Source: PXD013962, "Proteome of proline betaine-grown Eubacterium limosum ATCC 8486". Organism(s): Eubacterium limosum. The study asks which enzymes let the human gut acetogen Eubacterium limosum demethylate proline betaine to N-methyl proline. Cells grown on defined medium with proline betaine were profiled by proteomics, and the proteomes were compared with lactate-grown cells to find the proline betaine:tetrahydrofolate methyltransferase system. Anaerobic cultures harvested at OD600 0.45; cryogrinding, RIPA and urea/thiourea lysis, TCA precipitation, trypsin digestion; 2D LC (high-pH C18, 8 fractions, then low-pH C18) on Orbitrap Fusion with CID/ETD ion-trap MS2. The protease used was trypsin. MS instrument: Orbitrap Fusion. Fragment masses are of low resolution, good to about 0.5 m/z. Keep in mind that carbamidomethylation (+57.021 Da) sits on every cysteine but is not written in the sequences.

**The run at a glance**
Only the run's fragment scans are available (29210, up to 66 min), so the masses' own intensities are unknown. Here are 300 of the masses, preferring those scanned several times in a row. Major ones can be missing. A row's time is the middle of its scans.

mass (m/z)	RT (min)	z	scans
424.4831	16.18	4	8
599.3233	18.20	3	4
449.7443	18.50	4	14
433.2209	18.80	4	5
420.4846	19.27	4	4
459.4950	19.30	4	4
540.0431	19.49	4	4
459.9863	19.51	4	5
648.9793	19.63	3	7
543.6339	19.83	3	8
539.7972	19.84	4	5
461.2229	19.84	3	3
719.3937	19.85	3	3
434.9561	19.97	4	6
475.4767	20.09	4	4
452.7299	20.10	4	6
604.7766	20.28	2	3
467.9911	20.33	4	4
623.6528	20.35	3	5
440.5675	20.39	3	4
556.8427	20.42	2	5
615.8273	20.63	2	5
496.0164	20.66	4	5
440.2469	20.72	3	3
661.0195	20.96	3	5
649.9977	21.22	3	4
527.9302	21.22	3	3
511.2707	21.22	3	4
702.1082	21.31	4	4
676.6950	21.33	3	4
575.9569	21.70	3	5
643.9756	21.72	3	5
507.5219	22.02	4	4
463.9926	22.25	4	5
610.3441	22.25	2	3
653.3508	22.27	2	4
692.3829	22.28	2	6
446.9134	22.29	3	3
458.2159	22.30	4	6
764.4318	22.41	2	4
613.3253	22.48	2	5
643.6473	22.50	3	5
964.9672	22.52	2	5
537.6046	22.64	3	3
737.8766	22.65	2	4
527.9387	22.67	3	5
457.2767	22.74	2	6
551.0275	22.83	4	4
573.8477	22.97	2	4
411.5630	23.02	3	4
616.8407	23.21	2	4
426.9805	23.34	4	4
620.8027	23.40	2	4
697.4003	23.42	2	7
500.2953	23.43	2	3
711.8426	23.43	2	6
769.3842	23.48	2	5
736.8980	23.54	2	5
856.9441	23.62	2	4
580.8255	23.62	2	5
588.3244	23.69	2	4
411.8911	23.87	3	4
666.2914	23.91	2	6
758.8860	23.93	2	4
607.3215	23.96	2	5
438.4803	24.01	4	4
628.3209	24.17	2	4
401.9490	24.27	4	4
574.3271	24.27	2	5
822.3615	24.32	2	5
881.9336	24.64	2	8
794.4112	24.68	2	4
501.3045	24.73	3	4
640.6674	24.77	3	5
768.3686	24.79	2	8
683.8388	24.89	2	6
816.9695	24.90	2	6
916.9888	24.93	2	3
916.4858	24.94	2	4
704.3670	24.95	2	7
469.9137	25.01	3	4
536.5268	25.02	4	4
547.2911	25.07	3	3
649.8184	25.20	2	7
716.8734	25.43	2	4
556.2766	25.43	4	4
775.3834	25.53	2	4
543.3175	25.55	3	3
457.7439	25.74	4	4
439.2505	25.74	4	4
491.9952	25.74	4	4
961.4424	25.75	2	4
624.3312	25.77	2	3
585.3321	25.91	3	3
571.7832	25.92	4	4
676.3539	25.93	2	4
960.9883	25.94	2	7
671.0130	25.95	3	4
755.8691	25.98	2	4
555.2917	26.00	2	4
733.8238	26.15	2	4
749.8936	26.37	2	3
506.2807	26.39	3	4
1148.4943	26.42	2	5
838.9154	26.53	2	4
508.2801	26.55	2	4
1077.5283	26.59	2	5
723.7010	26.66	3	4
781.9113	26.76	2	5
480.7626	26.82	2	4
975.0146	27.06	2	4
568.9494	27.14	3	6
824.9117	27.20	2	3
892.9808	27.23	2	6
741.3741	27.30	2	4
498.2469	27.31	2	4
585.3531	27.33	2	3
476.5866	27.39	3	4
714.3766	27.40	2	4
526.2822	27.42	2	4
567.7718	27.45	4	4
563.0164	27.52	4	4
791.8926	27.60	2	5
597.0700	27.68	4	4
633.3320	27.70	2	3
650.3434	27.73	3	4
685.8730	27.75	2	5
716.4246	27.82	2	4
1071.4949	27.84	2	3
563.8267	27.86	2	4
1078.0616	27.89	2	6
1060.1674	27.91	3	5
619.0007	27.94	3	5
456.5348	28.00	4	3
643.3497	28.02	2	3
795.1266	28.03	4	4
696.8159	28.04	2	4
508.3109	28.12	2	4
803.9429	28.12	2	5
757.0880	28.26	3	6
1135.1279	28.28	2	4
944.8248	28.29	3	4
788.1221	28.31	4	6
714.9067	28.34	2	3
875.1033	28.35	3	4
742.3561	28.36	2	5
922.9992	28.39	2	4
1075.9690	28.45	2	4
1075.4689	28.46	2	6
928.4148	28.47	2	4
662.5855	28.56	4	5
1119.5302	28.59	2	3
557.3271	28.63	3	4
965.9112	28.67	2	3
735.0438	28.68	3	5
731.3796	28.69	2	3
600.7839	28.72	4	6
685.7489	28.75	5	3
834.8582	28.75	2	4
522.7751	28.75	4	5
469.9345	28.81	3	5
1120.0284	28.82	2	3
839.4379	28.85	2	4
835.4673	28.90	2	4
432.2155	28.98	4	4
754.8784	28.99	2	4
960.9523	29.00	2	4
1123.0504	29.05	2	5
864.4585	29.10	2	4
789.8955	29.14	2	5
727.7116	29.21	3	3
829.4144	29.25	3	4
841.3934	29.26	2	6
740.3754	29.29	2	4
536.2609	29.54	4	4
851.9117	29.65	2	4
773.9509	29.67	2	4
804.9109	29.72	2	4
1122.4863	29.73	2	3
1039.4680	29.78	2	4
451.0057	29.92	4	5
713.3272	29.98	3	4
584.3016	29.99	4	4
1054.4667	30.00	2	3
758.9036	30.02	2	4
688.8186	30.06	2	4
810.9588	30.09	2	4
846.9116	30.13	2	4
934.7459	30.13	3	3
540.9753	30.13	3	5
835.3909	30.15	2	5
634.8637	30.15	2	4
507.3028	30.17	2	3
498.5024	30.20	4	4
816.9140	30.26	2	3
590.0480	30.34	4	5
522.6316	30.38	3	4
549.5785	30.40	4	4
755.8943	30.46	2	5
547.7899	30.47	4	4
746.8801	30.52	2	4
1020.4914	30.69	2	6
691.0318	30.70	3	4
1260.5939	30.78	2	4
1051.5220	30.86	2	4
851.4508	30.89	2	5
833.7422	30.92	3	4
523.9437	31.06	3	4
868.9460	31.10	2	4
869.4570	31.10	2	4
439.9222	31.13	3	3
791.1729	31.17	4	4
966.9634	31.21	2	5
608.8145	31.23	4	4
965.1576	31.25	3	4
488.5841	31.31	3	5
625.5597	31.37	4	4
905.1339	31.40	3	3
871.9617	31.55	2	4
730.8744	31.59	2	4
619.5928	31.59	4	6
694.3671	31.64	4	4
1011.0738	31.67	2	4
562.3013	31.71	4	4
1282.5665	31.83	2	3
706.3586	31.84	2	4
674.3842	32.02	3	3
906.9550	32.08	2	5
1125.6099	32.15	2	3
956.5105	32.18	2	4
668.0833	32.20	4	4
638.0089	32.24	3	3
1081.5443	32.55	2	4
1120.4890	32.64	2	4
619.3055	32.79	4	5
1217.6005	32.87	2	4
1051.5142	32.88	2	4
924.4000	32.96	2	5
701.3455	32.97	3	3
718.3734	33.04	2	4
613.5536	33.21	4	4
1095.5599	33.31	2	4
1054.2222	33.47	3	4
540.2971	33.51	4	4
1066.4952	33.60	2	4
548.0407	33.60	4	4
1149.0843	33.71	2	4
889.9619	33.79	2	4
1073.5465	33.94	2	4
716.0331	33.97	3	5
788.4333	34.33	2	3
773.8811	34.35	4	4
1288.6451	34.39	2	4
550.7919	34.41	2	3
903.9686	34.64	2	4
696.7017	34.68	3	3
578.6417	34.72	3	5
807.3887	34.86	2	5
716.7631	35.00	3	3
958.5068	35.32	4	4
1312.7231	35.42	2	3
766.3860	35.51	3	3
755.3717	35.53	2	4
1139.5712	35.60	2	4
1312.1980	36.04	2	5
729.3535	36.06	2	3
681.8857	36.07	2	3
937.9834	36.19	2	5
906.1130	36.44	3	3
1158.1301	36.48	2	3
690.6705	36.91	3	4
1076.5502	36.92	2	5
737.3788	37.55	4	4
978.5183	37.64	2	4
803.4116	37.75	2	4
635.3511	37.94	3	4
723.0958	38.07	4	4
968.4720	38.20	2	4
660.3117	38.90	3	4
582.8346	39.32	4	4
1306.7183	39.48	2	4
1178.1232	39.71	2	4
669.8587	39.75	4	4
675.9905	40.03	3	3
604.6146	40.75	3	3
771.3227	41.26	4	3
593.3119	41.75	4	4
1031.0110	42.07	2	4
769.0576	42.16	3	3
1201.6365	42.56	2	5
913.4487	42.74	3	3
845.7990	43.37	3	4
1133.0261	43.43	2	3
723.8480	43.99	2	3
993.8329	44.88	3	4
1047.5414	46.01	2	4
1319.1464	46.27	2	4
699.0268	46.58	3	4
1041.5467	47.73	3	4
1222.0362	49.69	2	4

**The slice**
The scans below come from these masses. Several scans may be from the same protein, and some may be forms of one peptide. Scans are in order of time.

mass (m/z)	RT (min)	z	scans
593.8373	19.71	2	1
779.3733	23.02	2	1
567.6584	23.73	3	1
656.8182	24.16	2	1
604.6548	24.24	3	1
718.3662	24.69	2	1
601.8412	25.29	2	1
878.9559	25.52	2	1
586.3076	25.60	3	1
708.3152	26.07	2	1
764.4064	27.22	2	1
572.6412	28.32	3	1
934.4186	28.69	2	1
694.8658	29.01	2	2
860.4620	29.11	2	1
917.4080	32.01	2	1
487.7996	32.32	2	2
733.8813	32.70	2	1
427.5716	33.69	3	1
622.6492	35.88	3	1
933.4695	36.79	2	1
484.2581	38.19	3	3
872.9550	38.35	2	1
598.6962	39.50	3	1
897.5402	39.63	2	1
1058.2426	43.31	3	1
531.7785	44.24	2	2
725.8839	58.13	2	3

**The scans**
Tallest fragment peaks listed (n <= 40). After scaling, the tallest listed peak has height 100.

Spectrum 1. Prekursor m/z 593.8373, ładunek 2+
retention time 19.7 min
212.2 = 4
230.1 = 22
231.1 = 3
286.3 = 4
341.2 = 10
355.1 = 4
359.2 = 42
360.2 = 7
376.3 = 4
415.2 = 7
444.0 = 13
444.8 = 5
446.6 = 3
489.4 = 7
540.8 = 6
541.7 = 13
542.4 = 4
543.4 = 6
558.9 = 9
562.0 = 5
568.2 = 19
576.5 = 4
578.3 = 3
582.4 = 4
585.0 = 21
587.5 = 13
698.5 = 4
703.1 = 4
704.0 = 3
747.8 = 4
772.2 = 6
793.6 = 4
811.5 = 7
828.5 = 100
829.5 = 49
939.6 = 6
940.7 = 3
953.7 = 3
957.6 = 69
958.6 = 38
Proposed peptide: TKEPIEIAASK
Probability: 99%
Lower-ranked matches: none found
Fragment matches: y4 = 376.3, y5 = 489.4, y8 = 828.5, y9 = 957.6, y10^2 = 543.4, b2 = 230.1, b3 = 359.2, b6 = 698.5, b9 = 953.7, y9-H2O = 939.6, b2-H2O = 212.2, b3-H2O = 341.2, b7-H2O = 793.6, prec-H2O^2 = 585.0, b3 13C = 360.2, y8 13C = 829.5, y9-H2O 13C = 940.7, y9 13C = 958.6

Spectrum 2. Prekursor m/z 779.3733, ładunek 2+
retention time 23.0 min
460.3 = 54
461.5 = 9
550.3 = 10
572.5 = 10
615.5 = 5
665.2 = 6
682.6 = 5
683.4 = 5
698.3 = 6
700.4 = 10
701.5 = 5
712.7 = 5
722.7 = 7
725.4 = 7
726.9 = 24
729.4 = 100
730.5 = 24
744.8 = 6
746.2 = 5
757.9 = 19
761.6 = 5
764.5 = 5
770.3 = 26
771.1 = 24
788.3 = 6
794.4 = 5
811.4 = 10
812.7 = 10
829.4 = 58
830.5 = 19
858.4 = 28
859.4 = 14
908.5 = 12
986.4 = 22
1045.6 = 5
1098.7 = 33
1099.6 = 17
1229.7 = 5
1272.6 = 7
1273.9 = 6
Proposed peptide: LTDELQEPGDPSTR
Probability: 90%
Lower-ranked matches: none found
Fragment matches: y4 = 460.3, y7 = 729.4, y8 = 858.4, y9 = 986.4, y10 = 1099.6, y10^2 = 550.3, b5 = 572.5, b6 = 700.4, b7 = 829.4, b10 = 1098.7, b7-H2O = 811.4, b8-H2O = 908.5, prec-H2O^2 = 770.3, y4 13C = 461.5, b6 13C = 701.5, y7 13C = 730.5, b7 13C = 830.5, y8 13C = 859.4

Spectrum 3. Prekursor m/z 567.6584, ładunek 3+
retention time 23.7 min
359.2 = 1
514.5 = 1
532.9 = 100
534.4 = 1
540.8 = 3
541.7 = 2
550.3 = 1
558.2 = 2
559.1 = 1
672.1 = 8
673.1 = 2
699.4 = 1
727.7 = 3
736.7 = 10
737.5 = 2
Proposed peptide: TKEPIEIAASKAPAFK
Probability: 60%
Lower-ranked matches: none found
Fragment matches: y13^2 = 672.1, y14^2 = 736.7, y14-H2O^2 = 727.7

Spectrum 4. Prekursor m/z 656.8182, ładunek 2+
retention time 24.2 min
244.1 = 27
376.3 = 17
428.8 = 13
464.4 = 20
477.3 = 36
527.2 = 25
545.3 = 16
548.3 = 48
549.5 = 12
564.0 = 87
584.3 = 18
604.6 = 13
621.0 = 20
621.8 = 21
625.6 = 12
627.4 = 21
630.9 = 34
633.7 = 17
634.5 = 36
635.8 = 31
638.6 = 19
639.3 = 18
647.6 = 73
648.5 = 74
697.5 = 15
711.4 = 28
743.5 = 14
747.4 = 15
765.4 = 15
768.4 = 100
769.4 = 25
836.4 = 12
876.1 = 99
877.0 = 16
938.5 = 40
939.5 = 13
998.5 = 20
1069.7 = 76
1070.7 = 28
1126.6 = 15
Proposed peptide: SVGMGLGYATSNR
Probability: 99%
Lower-ranked matches: none found
Fragment matches: y3 = 376.3, y4 = 477.3, y5 = 548.3, y6 = 711.4, y7 = 768.4, y9 = 938.5, y10 = 1069.7, y11 = 1126.6, y11^2 = 564.0, b3 = 244.1, b6 = 545.3, b8 = 765.4, b9 = 836.4, b6-H2O = 527.2, b7-H2O = 584.3, b8-H2O = 747.4, prec-H2O^2 = 647.6, y5 13C = 549.5, y7 13C = 769.4, y9 13C = 939.5, y10 13C = 1070.7

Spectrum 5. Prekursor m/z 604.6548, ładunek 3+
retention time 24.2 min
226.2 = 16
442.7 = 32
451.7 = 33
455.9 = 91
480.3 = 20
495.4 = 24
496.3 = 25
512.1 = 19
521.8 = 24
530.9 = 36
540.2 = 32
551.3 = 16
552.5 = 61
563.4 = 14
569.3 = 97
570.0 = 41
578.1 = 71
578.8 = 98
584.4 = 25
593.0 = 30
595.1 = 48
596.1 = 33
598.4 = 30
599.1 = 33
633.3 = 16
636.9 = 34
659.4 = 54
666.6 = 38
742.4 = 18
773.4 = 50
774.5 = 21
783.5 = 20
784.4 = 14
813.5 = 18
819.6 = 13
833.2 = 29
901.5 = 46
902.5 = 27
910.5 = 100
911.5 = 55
Proposed peptide: RPELYNKPAFDAYVK as its M+1 isotope
Probability: 99%
Lower-ranked matches: none found
Fragment matches: y4 = 480.3, y6 = 742.4, y7 = 813.5, y8 = 910.5, y8^2 = 455.9, y14^3 = 552.5, b4 = 496.3, b5 = 659.4, b6 = 773.4, b7 = 901.5, b7^2 = 451.7, b11^2 = 666.6, b13^2 = 783.5, b14^2 = 833.2, a2 = 226.2, prec-H2O^3 = 598.4, b6 13C = 774.5, b7 13C = 902.5, y8 13C = 911.5

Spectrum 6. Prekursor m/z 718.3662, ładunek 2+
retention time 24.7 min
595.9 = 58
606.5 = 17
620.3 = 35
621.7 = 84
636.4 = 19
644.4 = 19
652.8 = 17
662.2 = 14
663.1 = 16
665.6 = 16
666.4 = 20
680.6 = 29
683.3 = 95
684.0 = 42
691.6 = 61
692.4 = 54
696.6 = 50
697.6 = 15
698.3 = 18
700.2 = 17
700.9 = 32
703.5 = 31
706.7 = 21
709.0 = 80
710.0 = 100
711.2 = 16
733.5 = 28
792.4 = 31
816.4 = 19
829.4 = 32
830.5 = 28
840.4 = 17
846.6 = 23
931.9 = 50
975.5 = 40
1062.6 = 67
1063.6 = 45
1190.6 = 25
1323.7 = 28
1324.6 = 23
Proposed peptide: MNKSELIAAMAEK
Probability: 99%
Lower-ranked matches: none found
Fragment matches: y6 = 620.3, y7 = 733.5, y8 = 846.6, y9 = 975.5, y10 = 1062.6, y11 = 1190.6, y11^2 = 595.9, b6 = 703.5, b7 = 816.4, prec-H2O^2 = 709.0, y10 13C = 1063.6

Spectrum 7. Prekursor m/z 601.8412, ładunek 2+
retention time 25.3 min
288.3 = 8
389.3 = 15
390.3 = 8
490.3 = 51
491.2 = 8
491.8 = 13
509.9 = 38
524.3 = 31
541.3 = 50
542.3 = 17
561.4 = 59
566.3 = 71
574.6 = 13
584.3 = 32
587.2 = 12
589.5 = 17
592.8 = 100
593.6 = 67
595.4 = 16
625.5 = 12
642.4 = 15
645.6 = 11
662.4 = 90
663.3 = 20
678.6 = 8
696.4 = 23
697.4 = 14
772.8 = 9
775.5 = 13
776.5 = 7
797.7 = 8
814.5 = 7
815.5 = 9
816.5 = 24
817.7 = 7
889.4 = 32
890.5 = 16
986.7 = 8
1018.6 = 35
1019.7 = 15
Proposed peptide: AIENLTATTLR
Probability: 99%
Lower-ranked matches: none found
Fragment matches: y2 = 288.3, y3 = 389.3, y4 = 490.3, y5 = 561.4, y6 = 662.4, y7 = 775.5, y8 = 889.4, y9 = 1018.6, y9^2 = 509.9, y10^2 = 566.3, b5 = 541.3, b6 = 642.4, b8 = 814.5, b5-NH3 = 524.3, b7-NH3 = 696.4, prec-H2O^2 = 592.8, y4 13C = 491.2, b5 13C = 542.3, y6 13C = 663.3, y7 13C = 776.5, y8 13C = 890.5, y9 13C = 1019.7

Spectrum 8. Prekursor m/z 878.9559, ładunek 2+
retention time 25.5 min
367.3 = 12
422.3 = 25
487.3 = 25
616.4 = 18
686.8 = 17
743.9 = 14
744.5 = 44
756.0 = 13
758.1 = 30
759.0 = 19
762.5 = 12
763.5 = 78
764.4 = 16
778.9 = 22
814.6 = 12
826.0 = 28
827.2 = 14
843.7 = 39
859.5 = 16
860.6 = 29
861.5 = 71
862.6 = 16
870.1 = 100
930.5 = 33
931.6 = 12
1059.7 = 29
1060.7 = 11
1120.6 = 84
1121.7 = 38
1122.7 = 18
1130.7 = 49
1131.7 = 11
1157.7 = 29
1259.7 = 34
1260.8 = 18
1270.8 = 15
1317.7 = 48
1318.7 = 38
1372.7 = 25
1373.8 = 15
Proposed peptide: EAAILEAEADKEAQIR
Probability: 99%
Lower-ranked matches: none found
Fragment matches: y4 = 487.3, y5 = 616.4, y6 = 744.5, y7 = 859.5, y8 = 930.5, y9 = 1059.7, y10 = 1130.7, y11 = 1259.7, y12 = 1372.7, y12^2 = 686.8, y14^2 = 778.9, y15^2 = 814.6, b12 = 1270.8, b4-H2O = 367.3, prec-H2O^2 = 870.1, y8 13C = 931.6, y9 13C = 1060.7, y10 13C = 1131.7, y11 13C = 1260.8, y12 13C = 1373.8

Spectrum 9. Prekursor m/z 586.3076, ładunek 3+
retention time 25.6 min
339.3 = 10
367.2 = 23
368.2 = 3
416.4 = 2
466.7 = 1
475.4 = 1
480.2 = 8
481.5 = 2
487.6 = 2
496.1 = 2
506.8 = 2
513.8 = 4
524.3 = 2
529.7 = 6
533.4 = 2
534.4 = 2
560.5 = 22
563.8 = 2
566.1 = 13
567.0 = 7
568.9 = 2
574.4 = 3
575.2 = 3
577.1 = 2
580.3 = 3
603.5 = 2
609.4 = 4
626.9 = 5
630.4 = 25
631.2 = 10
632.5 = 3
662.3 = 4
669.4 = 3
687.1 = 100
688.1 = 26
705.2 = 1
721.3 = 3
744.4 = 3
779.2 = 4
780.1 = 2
Proposed peptide: EAAILEAEADKEAQIR
Probability: 90%
Lower-ranked matches: none found
Fragment matches: y3 = 416.4, y6 = 744.4, y10^2 = 566.1, y11^2 = 630.4, y12^2 = 687.1, b4-H2O = 367.2, b5-H2O = 480.2, b6-H2O = 609.4, b4-H2O 13C = 368.2

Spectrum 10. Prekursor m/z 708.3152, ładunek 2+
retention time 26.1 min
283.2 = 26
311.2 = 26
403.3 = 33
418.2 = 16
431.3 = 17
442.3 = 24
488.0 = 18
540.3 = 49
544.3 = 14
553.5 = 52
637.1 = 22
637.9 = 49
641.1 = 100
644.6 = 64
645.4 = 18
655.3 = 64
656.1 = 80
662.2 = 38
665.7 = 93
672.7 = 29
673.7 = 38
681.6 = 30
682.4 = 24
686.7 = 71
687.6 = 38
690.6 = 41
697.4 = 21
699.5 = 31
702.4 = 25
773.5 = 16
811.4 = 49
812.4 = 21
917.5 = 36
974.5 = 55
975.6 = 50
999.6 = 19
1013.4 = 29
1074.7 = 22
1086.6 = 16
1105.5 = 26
Proposed peptide: FYMYGVDHPMR
Probability: 99%
Lower-ranked matches: none found
Fragment matches: y3 = 403.3, y4 = 540.3, y5 = 655.3, y7 = 811.4, y8 = 974.5, y8^2 = 488.0, y9 = 1105.5, y9^2 = 553.5, b2 = 311.2, b3 = 442.3, b5 = 662.2, b8 = 1013.4, y9-H2O^2 = 544.3, a2 = 283.2, prec-H2O^2 = 699.5, y7 13C = 812.4

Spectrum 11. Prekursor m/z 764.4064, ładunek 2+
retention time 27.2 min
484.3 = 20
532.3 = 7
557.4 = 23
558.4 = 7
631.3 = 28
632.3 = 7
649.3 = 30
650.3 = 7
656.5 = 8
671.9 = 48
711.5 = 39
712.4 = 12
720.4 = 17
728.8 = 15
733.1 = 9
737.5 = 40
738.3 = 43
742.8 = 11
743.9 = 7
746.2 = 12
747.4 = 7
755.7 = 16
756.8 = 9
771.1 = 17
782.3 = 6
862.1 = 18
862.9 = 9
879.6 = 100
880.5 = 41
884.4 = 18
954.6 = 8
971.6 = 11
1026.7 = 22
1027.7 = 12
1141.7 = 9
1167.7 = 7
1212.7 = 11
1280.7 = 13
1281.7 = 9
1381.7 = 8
Proposed peptide: ESVADFPPQPVITK
Probability: 99%
Lower-ranked matches: none found
Fragment matches: y5 = 557.4, y8 = 879.6, y9 = 1026.7, y10 = 1141.7, y11 = 1212.7, y12^2 = 656.5, b6 = 649.3, b9 = 971.6, b11 = 1167.7, b12 = 1280.7, b5-H2O = 484.3, b6-H2O = 631.3, prec-H2O^2 = 755.7, y5 13C = 558.4, b6 13C = 650.3, y8 13C = 880.5, y9 13C = 1027.7, b12 13C = 1281.7

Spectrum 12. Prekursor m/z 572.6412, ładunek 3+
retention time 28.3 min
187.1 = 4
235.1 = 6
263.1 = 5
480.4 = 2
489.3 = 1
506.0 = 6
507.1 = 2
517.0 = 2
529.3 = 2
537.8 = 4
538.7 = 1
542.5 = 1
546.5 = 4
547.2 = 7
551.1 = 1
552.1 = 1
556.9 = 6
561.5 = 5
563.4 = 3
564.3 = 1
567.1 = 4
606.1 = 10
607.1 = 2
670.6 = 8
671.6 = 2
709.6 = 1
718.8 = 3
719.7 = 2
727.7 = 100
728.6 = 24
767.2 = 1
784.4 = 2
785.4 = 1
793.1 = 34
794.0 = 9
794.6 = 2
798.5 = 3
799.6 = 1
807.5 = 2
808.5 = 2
Proposed peptide: MMNEAEPIKEVIAIK
Probability: 90%
Lower-ranked matches: none found
Fragment matches: y11^2 = 606.1, y12^2 = 670.6, y13^2 = 727.7, y14^2 = 793.1, b2 = 263.1, y10-H2O^2 = 561.5, a2 = 235.1

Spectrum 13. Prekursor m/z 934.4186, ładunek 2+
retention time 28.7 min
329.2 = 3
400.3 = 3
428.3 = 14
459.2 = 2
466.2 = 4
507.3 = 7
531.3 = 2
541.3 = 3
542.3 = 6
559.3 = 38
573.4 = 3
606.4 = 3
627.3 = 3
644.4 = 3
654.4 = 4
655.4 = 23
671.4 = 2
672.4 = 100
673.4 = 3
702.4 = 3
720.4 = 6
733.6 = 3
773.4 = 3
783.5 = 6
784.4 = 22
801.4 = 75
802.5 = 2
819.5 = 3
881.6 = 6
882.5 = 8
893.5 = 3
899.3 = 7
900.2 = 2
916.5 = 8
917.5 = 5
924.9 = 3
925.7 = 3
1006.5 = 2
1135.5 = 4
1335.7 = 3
Proposed peptide: GQFEAAEEICGETLADK
Probability: 90%
Lower-ranked matches: none found
Fragment matches: y8 = 893.5, y9 = 1006.5, y12 = 1335.7, y4-H2O = 428.3, y10-H2O^2 = 559.3, prec-H2O^2 = 925.7

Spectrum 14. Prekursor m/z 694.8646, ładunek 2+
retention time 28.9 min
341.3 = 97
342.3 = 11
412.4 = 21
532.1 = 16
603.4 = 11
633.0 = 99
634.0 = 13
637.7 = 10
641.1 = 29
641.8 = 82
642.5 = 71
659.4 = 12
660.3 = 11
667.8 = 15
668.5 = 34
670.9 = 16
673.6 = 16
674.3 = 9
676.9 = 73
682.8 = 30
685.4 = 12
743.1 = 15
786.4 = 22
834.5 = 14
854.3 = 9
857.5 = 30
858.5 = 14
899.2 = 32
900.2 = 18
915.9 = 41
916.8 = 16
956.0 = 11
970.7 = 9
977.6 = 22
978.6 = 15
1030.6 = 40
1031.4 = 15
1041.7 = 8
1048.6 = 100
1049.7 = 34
Proposed peptide: FAEAIACLTAPPK
Probability: 99%
Lower-ranked matches: none found
Fragment matches: y3 = 341.3, y4 = 412.4, y7 = 786.4, y8 = 857.5, y9 = 970.7, y10 = 1041.7, b6 = 603.4, b9 = 977.6, b10 = 1048.6, b10-H2O = 1030.6, b9 13C = 978.6, b10-H2O 13C = 1031.4, b10 13C = 1049.7

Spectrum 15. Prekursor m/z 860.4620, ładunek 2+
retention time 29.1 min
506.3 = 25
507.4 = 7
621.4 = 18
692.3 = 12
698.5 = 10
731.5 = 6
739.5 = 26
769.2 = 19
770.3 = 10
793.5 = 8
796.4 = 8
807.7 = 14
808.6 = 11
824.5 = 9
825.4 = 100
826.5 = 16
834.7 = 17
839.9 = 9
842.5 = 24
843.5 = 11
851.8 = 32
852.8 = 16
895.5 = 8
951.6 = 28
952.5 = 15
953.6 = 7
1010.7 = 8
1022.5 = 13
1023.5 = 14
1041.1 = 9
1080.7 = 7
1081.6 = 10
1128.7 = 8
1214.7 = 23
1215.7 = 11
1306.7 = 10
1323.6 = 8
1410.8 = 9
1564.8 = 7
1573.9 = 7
Proposed peptide: IALVSDVAGTTADPVYK
Probability: 99%
Lower-ranked matches: none found
Fragment matches: y4 = 506.3, y5 = 621.4, y6 = 692.3, y7 = 793.5, y9 = 951.6, y10 = 1022.5, y13 = 1323.6, b7 = 698.5, b13 = 1214.7, b15 = 1410.8, b16 = 1573.9, y13-NH3 = 1306.7, b11-H2O = 1010.7, b12-H2O = 1081.6, prec-H2O^2 = 851.8, y4 13C = 507.4, y9 13C = 952.5, b13 13C = 1215.7

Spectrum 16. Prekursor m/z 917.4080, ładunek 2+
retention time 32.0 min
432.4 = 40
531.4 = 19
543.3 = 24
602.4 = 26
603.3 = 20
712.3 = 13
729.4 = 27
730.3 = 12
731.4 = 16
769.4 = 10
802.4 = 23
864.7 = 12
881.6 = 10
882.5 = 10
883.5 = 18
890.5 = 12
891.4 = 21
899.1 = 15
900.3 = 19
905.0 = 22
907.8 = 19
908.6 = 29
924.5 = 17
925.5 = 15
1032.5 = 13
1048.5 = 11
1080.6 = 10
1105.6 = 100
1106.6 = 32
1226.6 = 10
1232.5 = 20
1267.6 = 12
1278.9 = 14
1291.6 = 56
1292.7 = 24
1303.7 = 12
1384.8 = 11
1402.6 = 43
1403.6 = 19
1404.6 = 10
Proposed peptide: DAENLWGMDAEAVQER
Probability: 99%
Lower-ranked matches: none found
Fragment matches: y3 = 432.4, y4 = 531.4, y5 = 602.4, y6 = 731.4, y7 = 802.4, y9 = 1048.5, y10 = 1105.6, y11 = 1291.6, b5 = 543.3, b6 = 729.4, b9 = 1032.5, b11 = 1232.5, b12 = 1303.7, b13 = 1402.6, b6-NH3 = 712.3, b7-NH3 = 769.4, prec-H2O^2 = 908.6, b6 13C = 730.3, y10 13C = 1106.6, y11 13C = 1292.7, b13 13C = 1403.6

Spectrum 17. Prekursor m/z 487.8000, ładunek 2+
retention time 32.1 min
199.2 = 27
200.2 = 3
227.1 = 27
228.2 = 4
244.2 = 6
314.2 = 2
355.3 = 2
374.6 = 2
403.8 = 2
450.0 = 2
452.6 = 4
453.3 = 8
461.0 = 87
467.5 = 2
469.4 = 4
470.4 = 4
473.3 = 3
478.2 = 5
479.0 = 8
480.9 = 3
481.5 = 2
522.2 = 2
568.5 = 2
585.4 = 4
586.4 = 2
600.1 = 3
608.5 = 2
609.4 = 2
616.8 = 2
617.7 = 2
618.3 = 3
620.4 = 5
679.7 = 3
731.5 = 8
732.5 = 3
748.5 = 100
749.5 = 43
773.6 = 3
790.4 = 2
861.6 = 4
Proposed peptide: LLYDLLPK
Probability: 99%
Lower-ranked matches: none found
Fragment matches: y2 = 244.2, y4 = 470.4, y5 = 585.4, y6 = 748.5, y7 = 861.6, b5 = 618.3, y4-NH3 = 453.3, a2 = 199.2, b2 or y2-NH3 = 227.1, y6 13C = 749.5

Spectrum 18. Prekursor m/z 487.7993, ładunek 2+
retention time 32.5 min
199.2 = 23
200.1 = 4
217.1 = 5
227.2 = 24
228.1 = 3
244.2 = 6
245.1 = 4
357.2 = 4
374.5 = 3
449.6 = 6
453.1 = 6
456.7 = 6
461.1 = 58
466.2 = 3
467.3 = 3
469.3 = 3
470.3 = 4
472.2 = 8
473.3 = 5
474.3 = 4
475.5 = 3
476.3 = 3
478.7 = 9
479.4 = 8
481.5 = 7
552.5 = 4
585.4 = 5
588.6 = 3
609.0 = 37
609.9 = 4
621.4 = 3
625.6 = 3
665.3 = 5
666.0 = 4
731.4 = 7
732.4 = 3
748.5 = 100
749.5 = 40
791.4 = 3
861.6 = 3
Same precursor as scan 17 and at about the same time. Recurring here: that scan's y2, y4, y5, y6 and y7.
Proposed peptide: LLYDLLPK
Probability: 99%
Lower-ranked matches: none found
Fragment matches: y2 = 244.2, y3 = 357.2, y4 = 470.3, y5 = 585.4, y6 = 748.5, y7 = 861.6, b2 = 227.2, a2 = 199.2, prec-H2O^2 = 478.7, y6 13C = 749.5

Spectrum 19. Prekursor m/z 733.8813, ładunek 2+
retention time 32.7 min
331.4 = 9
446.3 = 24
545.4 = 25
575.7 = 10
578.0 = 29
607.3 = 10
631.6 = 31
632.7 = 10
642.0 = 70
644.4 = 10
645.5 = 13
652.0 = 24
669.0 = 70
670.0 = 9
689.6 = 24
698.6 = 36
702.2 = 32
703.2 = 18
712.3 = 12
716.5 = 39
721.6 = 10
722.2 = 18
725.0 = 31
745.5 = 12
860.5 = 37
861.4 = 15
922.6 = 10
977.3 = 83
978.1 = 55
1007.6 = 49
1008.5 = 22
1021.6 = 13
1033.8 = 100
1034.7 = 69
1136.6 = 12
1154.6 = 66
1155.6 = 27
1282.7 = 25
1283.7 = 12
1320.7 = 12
Proposed peptide: ALGAFM(ox)DTVVDALK
Probability: 99%
Lower-ranked matches: none found
Fragment matches: y3 = 331.4, y4 = 446.3, y5 = 545.4, y6 = 644.4, y7 = 745.5, y8 = 860.5, y9 = 1007.6, y10 = 1154.6, y10^2 = 578.0, y12 = 1282.7, y12^2 = 642.0, y13^2 = 698.6, b6 = 607.3, b7 = 722.2, b9 = 922.6, b10 = 1021.6, b11 = 1136.6, b13 = 1320.7, y13-H2O^2 = 689.6, prec-H2O^2 = 725.0, y8 13C = 861.4, y9 13C = 1008.5, y10 13C = 1155.6, y12 13C = 1283.7

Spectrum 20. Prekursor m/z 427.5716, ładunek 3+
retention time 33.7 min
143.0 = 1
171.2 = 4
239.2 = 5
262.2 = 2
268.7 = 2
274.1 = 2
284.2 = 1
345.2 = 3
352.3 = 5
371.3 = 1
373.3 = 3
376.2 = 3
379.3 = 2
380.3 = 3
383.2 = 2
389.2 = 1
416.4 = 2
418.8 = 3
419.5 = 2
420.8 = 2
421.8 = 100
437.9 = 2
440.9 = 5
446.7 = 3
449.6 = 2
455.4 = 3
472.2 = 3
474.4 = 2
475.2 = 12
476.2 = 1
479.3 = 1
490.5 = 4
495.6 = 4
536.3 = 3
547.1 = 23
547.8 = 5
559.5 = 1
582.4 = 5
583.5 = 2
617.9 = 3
Proposed peptide: VALVGFGTFDVR
Probability: 99%
Lower-ranked matches: none found
Fragment matches: y2 = 274.1, y4 = 536.3, b2 = 171.2, b8^2 = 373.3, y10-H2O^2 = 547.1

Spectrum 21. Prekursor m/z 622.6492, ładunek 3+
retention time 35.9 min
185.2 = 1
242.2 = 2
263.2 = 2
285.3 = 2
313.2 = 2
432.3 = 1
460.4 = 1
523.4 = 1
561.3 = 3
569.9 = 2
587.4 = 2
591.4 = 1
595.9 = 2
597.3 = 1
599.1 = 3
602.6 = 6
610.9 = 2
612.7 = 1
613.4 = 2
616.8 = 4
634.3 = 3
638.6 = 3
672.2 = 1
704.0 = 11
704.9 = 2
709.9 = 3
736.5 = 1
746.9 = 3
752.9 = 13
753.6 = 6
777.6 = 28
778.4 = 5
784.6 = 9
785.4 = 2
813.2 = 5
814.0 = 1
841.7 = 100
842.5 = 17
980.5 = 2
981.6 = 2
Proposed peptide: ALGAFMDTVVDALKDGDK
Probability: 90%
Lower-ranked matches: none found
Fragment matches: y12^2 = 638.6, y13^2 = 704.0, y14^2 = 777.6, y15^2 = 813.2, y16^2 = 841.7, y17^3 = 599.1, b4 = 313.2, b12-H2O^2 = 587.4, prec-H2O^3 = 616.8

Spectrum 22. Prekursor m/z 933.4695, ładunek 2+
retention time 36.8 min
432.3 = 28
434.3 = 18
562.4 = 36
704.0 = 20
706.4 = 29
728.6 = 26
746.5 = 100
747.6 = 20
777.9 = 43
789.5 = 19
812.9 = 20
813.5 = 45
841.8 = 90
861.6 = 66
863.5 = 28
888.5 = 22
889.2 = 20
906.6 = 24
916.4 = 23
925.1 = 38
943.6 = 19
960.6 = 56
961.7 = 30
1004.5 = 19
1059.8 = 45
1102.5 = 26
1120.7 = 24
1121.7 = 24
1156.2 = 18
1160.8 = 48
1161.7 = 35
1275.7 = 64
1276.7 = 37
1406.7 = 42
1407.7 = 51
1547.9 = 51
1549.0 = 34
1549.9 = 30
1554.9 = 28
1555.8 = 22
Same neutral mass as scan 21, at another charge. Recurring here: scan 21's y13^2, y14^2, y15^2 and y16^2.
Proposed peptide: ALGAFMDTVVDALKDGDK
Probability: 99%
Lower-ranked matches: none found
Fragment matches: y4 = 434.3, y5 = 562.4, y7 = 746.5, y8 = 861.6, y9 = 960.6, y10 = 1059.8, y11 = 1160.8, y12 = 1275.7, y13 = 1406.7, y13^2 = 704.0, y14^2 = 777.9, y15^2 = 812.9, y16^2 = 841.8, b7 = 706.4, b9 = 906.6, b11 = 1120.7, b15 = 1547.9, y7-H2O = 728.6, y9-NH3 = 943.6, y17-H2O^2 = 889.2, b8-H2O = 789.5, b9-H2O = 888.5, b11-H2O = 1102.5, a5 = 432.3, y7 13C = 747.6, y9 13C = 961.7, y11 13C = 1161.7, y12 13C = 1276.7, b15 13C = 1549.0

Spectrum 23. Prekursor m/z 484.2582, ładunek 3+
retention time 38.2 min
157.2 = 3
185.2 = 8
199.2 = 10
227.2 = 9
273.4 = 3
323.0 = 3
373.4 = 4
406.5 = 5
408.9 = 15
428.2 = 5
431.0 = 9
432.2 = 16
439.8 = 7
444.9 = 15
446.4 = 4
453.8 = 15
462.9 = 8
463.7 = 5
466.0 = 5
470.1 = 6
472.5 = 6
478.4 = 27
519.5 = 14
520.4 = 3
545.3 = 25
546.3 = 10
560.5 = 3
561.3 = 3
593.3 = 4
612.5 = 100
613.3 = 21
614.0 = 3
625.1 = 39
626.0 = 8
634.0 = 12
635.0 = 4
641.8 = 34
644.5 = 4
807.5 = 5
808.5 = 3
Against scan 19, the neutral mass is about 16.00 Da lighter. Shared peaks include scan 19's y4, y5 and y6. Shifted by that mass, divided by the ion's charge: that scan's y12^2 to 634.0.
Proposed peptide: ALGAFMDTVVDALK
Probability: 90%
Lower-ranked matches: none found
Fragment matches: y4 = 446.4, y5 = 545.3, y5^2 = 273.4, y6 = 644.5, y7^2 = 373.4, y8^2 = 431.0, y12^2 = 634.0, b2 = 185.2, b8 = 807.5, b9^2 = 453.8, y4-H2O = 428.2, y12-H2O^2 = 625.1, b9-H2O^2 = 444.9, a5 = 432.2, prec-H2O^3 = 478.4, y5 13C = 546.3, b8 13C = 808.5

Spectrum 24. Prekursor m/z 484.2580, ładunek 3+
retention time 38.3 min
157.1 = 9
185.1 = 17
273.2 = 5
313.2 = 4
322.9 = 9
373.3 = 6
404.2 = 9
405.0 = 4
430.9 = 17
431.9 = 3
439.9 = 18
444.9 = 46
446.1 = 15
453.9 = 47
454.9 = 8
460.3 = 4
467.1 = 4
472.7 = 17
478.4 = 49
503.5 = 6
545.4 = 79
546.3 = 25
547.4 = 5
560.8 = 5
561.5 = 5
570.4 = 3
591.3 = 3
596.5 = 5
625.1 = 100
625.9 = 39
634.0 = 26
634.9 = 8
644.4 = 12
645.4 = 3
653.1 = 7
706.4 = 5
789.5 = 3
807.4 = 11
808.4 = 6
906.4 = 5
The same precursor as scan 23 and at about the same time. The peaks in common include that scan's b8, b9^2, y5, y5^2, y6, y7^2, y8^2 and y12^2.
Proposed peptide: ALGAFMDTVVDALK
Probability: 99%
Lower-ranked matches: none found
Fragment matches: y5 = 545.4, y5^2 = 273.2, y6 = 644.4, y6^2 = 322.9, y7^2 = 373.3, y8^2 = 430.9, y12^2 = 634.0, b2 = 185.1, b5 = 460.3, b6 = 591.3, b7 = 706.4, b8 = 807.4, b8^2 = 404.2, b9 = 906.4, b9^2 = 453.9, b10^2 = 503.5, b13^2 = 653.1, y12-H2O^2 = 625.1, b8-H2O = 789.5, b9-H2O^2 = 444.9, a2 = 157.1, prec-H2O^3 = 478.4, y5 13C = 546.3, y6 13C = 645.4, b8 13C = 808.4

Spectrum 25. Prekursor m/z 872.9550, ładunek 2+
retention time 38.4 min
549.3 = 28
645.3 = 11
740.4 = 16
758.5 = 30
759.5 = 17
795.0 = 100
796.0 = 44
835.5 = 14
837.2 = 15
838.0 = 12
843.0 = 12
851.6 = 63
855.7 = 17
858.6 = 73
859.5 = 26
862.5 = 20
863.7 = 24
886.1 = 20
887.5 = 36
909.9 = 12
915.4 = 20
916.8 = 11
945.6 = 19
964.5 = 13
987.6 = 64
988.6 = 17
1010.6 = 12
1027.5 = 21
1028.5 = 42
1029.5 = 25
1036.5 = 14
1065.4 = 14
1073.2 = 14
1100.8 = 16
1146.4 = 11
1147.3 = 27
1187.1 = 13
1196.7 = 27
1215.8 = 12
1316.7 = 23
Proposed peptide: SDILTDIEPLVCEIK
Probability: 90%
Lower-ranked matches: none found
Fragment matches: y4 = 549.3, y7 = 858.6, y8 = 987.6, y9 = 1100.8, y10 = 1215.8, y11 = 1316.7, b6 = 645.3, b7 = 758.5, b8 = 887.5, b11 = 1196.7, b7-H2O = 740.4, b7 13C = 759.5, y7 13C = 859.5, y8 13C = 988.6

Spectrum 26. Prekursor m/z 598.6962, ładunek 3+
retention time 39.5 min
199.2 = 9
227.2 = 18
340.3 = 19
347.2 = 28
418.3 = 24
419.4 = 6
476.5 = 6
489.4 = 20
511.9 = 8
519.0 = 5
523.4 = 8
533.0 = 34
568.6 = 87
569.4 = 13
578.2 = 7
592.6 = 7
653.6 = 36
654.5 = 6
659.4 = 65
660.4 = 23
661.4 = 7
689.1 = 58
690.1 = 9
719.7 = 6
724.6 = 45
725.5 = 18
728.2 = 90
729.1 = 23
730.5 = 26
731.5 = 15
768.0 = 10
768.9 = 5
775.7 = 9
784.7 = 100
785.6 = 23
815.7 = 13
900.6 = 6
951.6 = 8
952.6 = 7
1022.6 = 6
Proposed peptide: IIIPSEIQGLAGLAASLK
Probability: 99%
Lower-ranked matches: none found
Fragment matches: y3 = 347.2, y4 = 418.3, y5 = 489.4, y7 = 659.4, y8 = 730.5, y10 = 900.6, y15^2 = 728.2, y16^2 = 784.7, b2 = 227.2, b3 = 340.3, b9 = 951.6, b9^2 = 476.5, b10^2 = 533.0, b11^2 = 568.6, b13^2 = 653.6, b14^2 = 689.1, b15^2 = 724.6, b16^2 = 768.0, y16-H2O^2 = 775.7, b17-H2O^2 = 815.7, a2 = 199.2, y7 13C = 660.4, y8 13C = 731.5

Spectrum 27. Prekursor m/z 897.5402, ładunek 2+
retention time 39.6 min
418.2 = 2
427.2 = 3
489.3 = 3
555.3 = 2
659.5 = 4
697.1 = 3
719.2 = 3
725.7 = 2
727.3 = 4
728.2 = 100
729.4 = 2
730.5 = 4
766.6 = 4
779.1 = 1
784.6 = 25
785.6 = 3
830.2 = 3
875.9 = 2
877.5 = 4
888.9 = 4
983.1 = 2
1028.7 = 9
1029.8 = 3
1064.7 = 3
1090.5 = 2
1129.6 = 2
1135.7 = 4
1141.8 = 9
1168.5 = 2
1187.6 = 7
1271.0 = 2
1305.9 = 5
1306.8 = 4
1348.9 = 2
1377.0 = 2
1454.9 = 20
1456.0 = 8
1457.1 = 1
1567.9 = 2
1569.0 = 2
The same neutral mass as scan 26, in a different charge state and at about the same time. Shared peaks include scan 26's y5, y7, y8, y15^2 and y16^2.
Proposed peptide: IIIPSEIQGLAGLAASLK
Probability: 99%
Lower-ranked matches: none found
Fragment matches: y5 = 489.3, y7 = 659.5, y8 = 730.5, y11 = 1028.7, y12 = 1141.8, y15 = 1454.9, y15^2 = 728.2, y16 = 1567.9, y16^2 = 784.6, b7 = 766.6, b10 = 1064.7, b11 = 1135.7, b13 = 1305.9, b14 = 1377.0, y15-H2O^2 = 719.2, b8-NH3 = 877.5, prec-H2O^2 = 888.9, y11 13C = 1029.8, b13 13C = 1306.8, y15 13C = 1456.0, y16 13C = 1569.0

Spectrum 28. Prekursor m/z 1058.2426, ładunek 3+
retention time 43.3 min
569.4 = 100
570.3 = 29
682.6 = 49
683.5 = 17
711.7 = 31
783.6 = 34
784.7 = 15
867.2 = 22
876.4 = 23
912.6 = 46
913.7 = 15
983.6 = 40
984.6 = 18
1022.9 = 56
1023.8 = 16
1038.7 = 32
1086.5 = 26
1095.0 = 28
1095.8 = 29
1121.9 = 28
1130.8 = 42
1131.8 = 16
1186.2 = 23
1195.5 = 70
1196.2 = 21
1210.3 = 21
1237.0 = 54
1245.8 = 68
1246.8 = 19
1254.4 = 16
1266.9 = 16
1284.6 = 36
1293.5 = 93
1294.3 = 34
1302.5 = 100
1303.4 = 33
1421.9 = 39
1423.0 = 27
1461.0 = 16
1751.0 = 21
Proposed peptide: not identified

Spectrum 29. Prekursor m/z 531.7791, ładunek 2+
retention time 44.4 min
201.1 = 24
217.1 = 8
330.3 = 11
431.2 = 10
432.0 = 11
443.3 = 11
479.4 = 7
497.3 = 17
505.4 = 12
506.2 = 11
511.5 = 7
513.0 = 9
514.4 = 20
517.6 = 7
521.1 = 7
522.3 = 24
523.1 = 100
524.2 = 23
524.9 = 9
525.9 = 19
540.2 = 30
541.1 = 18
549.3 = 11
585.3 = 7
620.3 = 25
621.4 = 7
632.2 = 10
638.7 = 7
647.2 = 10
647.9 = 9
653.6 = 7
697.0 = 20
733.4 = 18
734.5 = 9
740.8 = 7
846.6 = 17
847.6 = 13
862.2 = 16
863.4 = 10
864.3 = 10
Relative to scan 6, the neutral mass is about 373.17 Da lighter. The peaks in common include scan 6's y6, y7 and y8. Shifted by that mass: that scan's b6 to 330.3 (b3 here), b7 to 443.3 (b4 here).
Proposed peptide: SELIAAMAEK
Probability: 99%
Lower-ranked matches: none found
Fragment matches: y5 = 549.3, y6 = 620.3, y7 = 733.4, y8 = 846.6, b2 = 217.1, b3 = 330.3, b4 = 443.3, b5 = 514.4, b6 = 585.3, y9-H2O^2 = 479.4, prec-H2O^2 = 523.1, y6 13C = 621.4, y7 13C = 734.5

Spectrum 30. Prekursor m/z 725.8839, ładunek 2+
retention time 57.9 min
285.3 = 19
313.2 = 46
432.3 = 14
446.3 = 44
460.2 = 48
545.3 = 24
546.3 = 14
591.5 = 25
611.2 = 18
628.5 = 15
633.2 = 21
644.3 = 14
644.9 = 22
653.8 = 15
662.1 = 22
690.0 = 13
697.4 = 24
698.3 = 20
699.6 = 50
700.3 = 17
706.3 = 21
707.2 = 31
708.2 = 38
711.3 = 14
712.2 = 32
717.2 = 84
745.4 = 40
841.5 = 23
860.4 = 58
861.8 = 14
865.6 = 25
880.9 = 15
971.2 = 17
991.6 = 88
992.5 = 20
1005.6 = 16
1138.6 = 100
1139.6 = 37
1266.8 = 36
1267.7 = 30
The same neutral mass as scan 23, at another charge, but 20 min later. The peaks in common include that scan's y4, y5 and y6.
Proposed peptide: ALGAFMDTVVDALK
Probability: 99%
Lower-ranked matches: none found
Fragment matches: y4 = 446.3, y5 = 545.3, y6 = 644.3, y7 = 745.4, y8 = 860.4, y9 = 991.6, y10 = 1138.6, y12 = 1266.8, b4 = 313.2, b5 = 460.2, b6 = 591.5, b7 = 706.3, b10 = 1005.6, a4 = 285.3, a5 = 432.3, prec-H2O^2 = 717.2, y9 13C = 992.5, y10 13C = 1139.6, y12 13C = 1267.7

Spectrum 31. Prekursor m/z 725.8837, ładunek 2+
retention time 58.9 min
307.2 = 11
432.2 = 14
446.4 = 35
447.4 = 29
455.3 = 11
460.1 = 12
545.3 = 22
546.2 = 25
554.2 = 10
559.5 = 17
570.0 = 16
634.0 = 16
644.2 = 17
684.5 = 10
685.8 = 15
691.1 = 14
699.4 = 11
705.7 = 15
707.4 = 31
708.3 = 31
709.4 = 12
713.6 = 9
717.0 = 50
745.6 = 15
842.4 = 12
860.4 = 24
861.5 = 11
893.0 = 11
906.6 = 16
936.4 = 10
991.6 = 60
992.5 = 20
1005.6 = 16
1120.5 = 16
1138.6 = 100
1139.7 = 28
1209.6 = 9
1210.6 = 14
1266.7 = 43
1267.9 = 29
Same neutral mass as scan 23, at another charge, but 21 min later. Shared peaks include that scan's y4, y5, y6 and y12^2.
Proposed peptide: ALGAFMDTVVDALK
Probability: 99%
Lower-ranked matches: none found
Fragment matches: y4 = 446.4, y5 = 545.3, y6 = 644.2, y7 = 745.6, y8 = 860.4, y9 = 991.6, y10 = 1138.6, y10^2 = 570.0, y11 = 1209.6, y12 = 1266.7, y12^2 = 634.0, b5 = 460.1, b9 = 906.6, b10 = 1005.6, b11 = 1120.5, y8-H2O = 842.4, a5 = 432.2, prec-H2O^2 = 717.0, y8 13C = 861.5, y9 13C = 992.5, y10 13C = 1139.7, y12 13C = 1267.9

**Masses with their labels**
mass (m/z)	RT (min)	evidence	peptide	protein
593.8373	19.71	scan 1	TKEPIEIAASK	HU family DNA-binding protein (A0AAC9W269)
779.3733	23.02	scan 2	LTDELQEPGDPSTR	Aldehyde:ferredoxin oxidoreductase (A0AAC9W1N6)
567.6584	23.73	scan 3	TKEPIEIAASKAPAFK (uncertain)	HU family DNA-binding protein (A0AAC9W269), if the peptide is right
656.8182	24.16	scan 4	SVGMGLGYATSNR	Aldehyde:ferredoxin oxidoreductase (A0AAC9W1N6)
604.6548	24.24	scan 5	RPELYNKPAFDAYVK as its M+1 isotope	Aldehyde:ferredoxin oxidoreductase (A0AAC9W1N6)
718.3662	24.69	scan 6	MNKSELIAAMAEK	HU family DNA-binding protein (A0AAC9W269)
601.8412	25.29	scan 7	AIENLTATTLR	Peptidase (A0A1H0P1M8)
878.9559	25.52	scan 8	EAAILEAEADKEAQIR	Peptidase (A0A1H0P1M8)
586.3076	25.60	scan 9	EAAILEAEADKEAQIR	Peptidase (A0A1H0P1M8)
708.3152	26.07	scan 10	FYMYGVDHPMR	Peptidase (A0A1H0P1M8)
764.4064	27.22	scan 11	ESVADFPPQPVITK	Peptidase (A0A1H0P1M8)
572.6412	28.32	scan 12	MMNEAEPIKEVIAIK	Peptidase (A0A1H0P1M8)
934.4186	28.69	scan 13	GQFEAAEEICGETLADK	Aldehyde:ferredoxin oxidoreductase (A0AAC9W1N6)
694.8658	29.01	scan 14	FAEAIACLTAPPK	[FeFe] hydrogenase H-cluster maturation GTPase HydF (A0AAC9QUE3)
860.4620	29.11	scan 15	IALVSDVAGTTADPVYK	[FeFe] hydrogenase H-cluster maturation GTPase HydF (A0AAC9QUE3)
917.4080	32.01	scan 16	DAENLWGMDAEAVQER	Aldehyde:ferredoxin oxidoreductase (A0AAC9W1N6)
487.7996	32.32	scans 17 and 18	LLYDLLPK	Aldehyde:ferredoxin oxidoreductase (A0AAC9W1N6)
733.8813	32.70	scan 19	ALGAFM(ox)DTVVDALK	HU family DNA-binding protein (A0AAC9W269)
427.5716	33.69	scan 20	VALVGFGTFDVR	HU family DNA-binding protein (A0AAC9W269)
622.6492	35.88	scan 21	ALGAFMDTVVDALKDGDK	HU family DNA-binding protein (A0AAC9W269)
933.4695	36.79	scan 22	ALGAFMDTVVDALKDGDK	HU family DNA-binding protein (A0AAC9W269)
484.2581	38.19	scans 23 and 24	ALGAFMDTVVDALK	HU family DNA-binding protein (A0AAC9W269)
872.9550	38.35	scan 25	SDILTDIEPLVCEIK	[FeFe] hydrogenase H-cluster maturation GTPase HydF (A0AAC9QUE3)
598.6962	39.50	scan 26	IIIPSEIQGLAGLAASLK	Peptidase (A0A1H0P1M8)
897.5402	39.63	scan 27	IIIPSEIQGLAGLAASLK	Peptidase (A0A1H0P1M8)
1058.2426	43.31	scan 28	unknown	-
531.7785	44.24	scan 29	SELIAAMAEK	HU family DNA-binding protein (A0AAC9W269)
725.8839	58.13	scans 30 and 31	ALGAFMDTVVDALK	HU family DNA-binding protein (A0AAC9W269)

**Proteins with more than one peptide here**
- Scans 1, 6, 19, 20, 21, 22, 23, 24, 29, 30 and 31: 6 peptides of HU family DNA-binding protein (B2M23_07500, A0AAC9W269). These scans cover residues 1-13, 24-53 and 65-75 of its 91 residues. Scan 3 may belong here too.
- Scans 2, 4, 5, 13, 16, 17 and 18: 6 peptides of Aldehyde:ferredoxin oxidoreductase (B2M23_04655, A0AAC9W1N6). These scans cover residues 39-46, 131-146, 200-214, 256-272, 416-428 and 582-595 of its 630 residues.
- Scans 7, 8, 9, 10, 11, 12, 26 and 27: 6 peptides of Peptidase (B2M23_19685, A0A1H0P1M8). These scans cover residues 64-77, 97-118, 217-232, 254-268 and 284-301 of its 317 residues.
- Scans 14, 15 and 25: 3 peptides of [FeFe] hydrogenase H-cluster maturation GTPase HydF (B2M23_09765, A0AAC9QUE3). These scans cover residues 36-52, 127-141 and 231-243 of its 397 residues.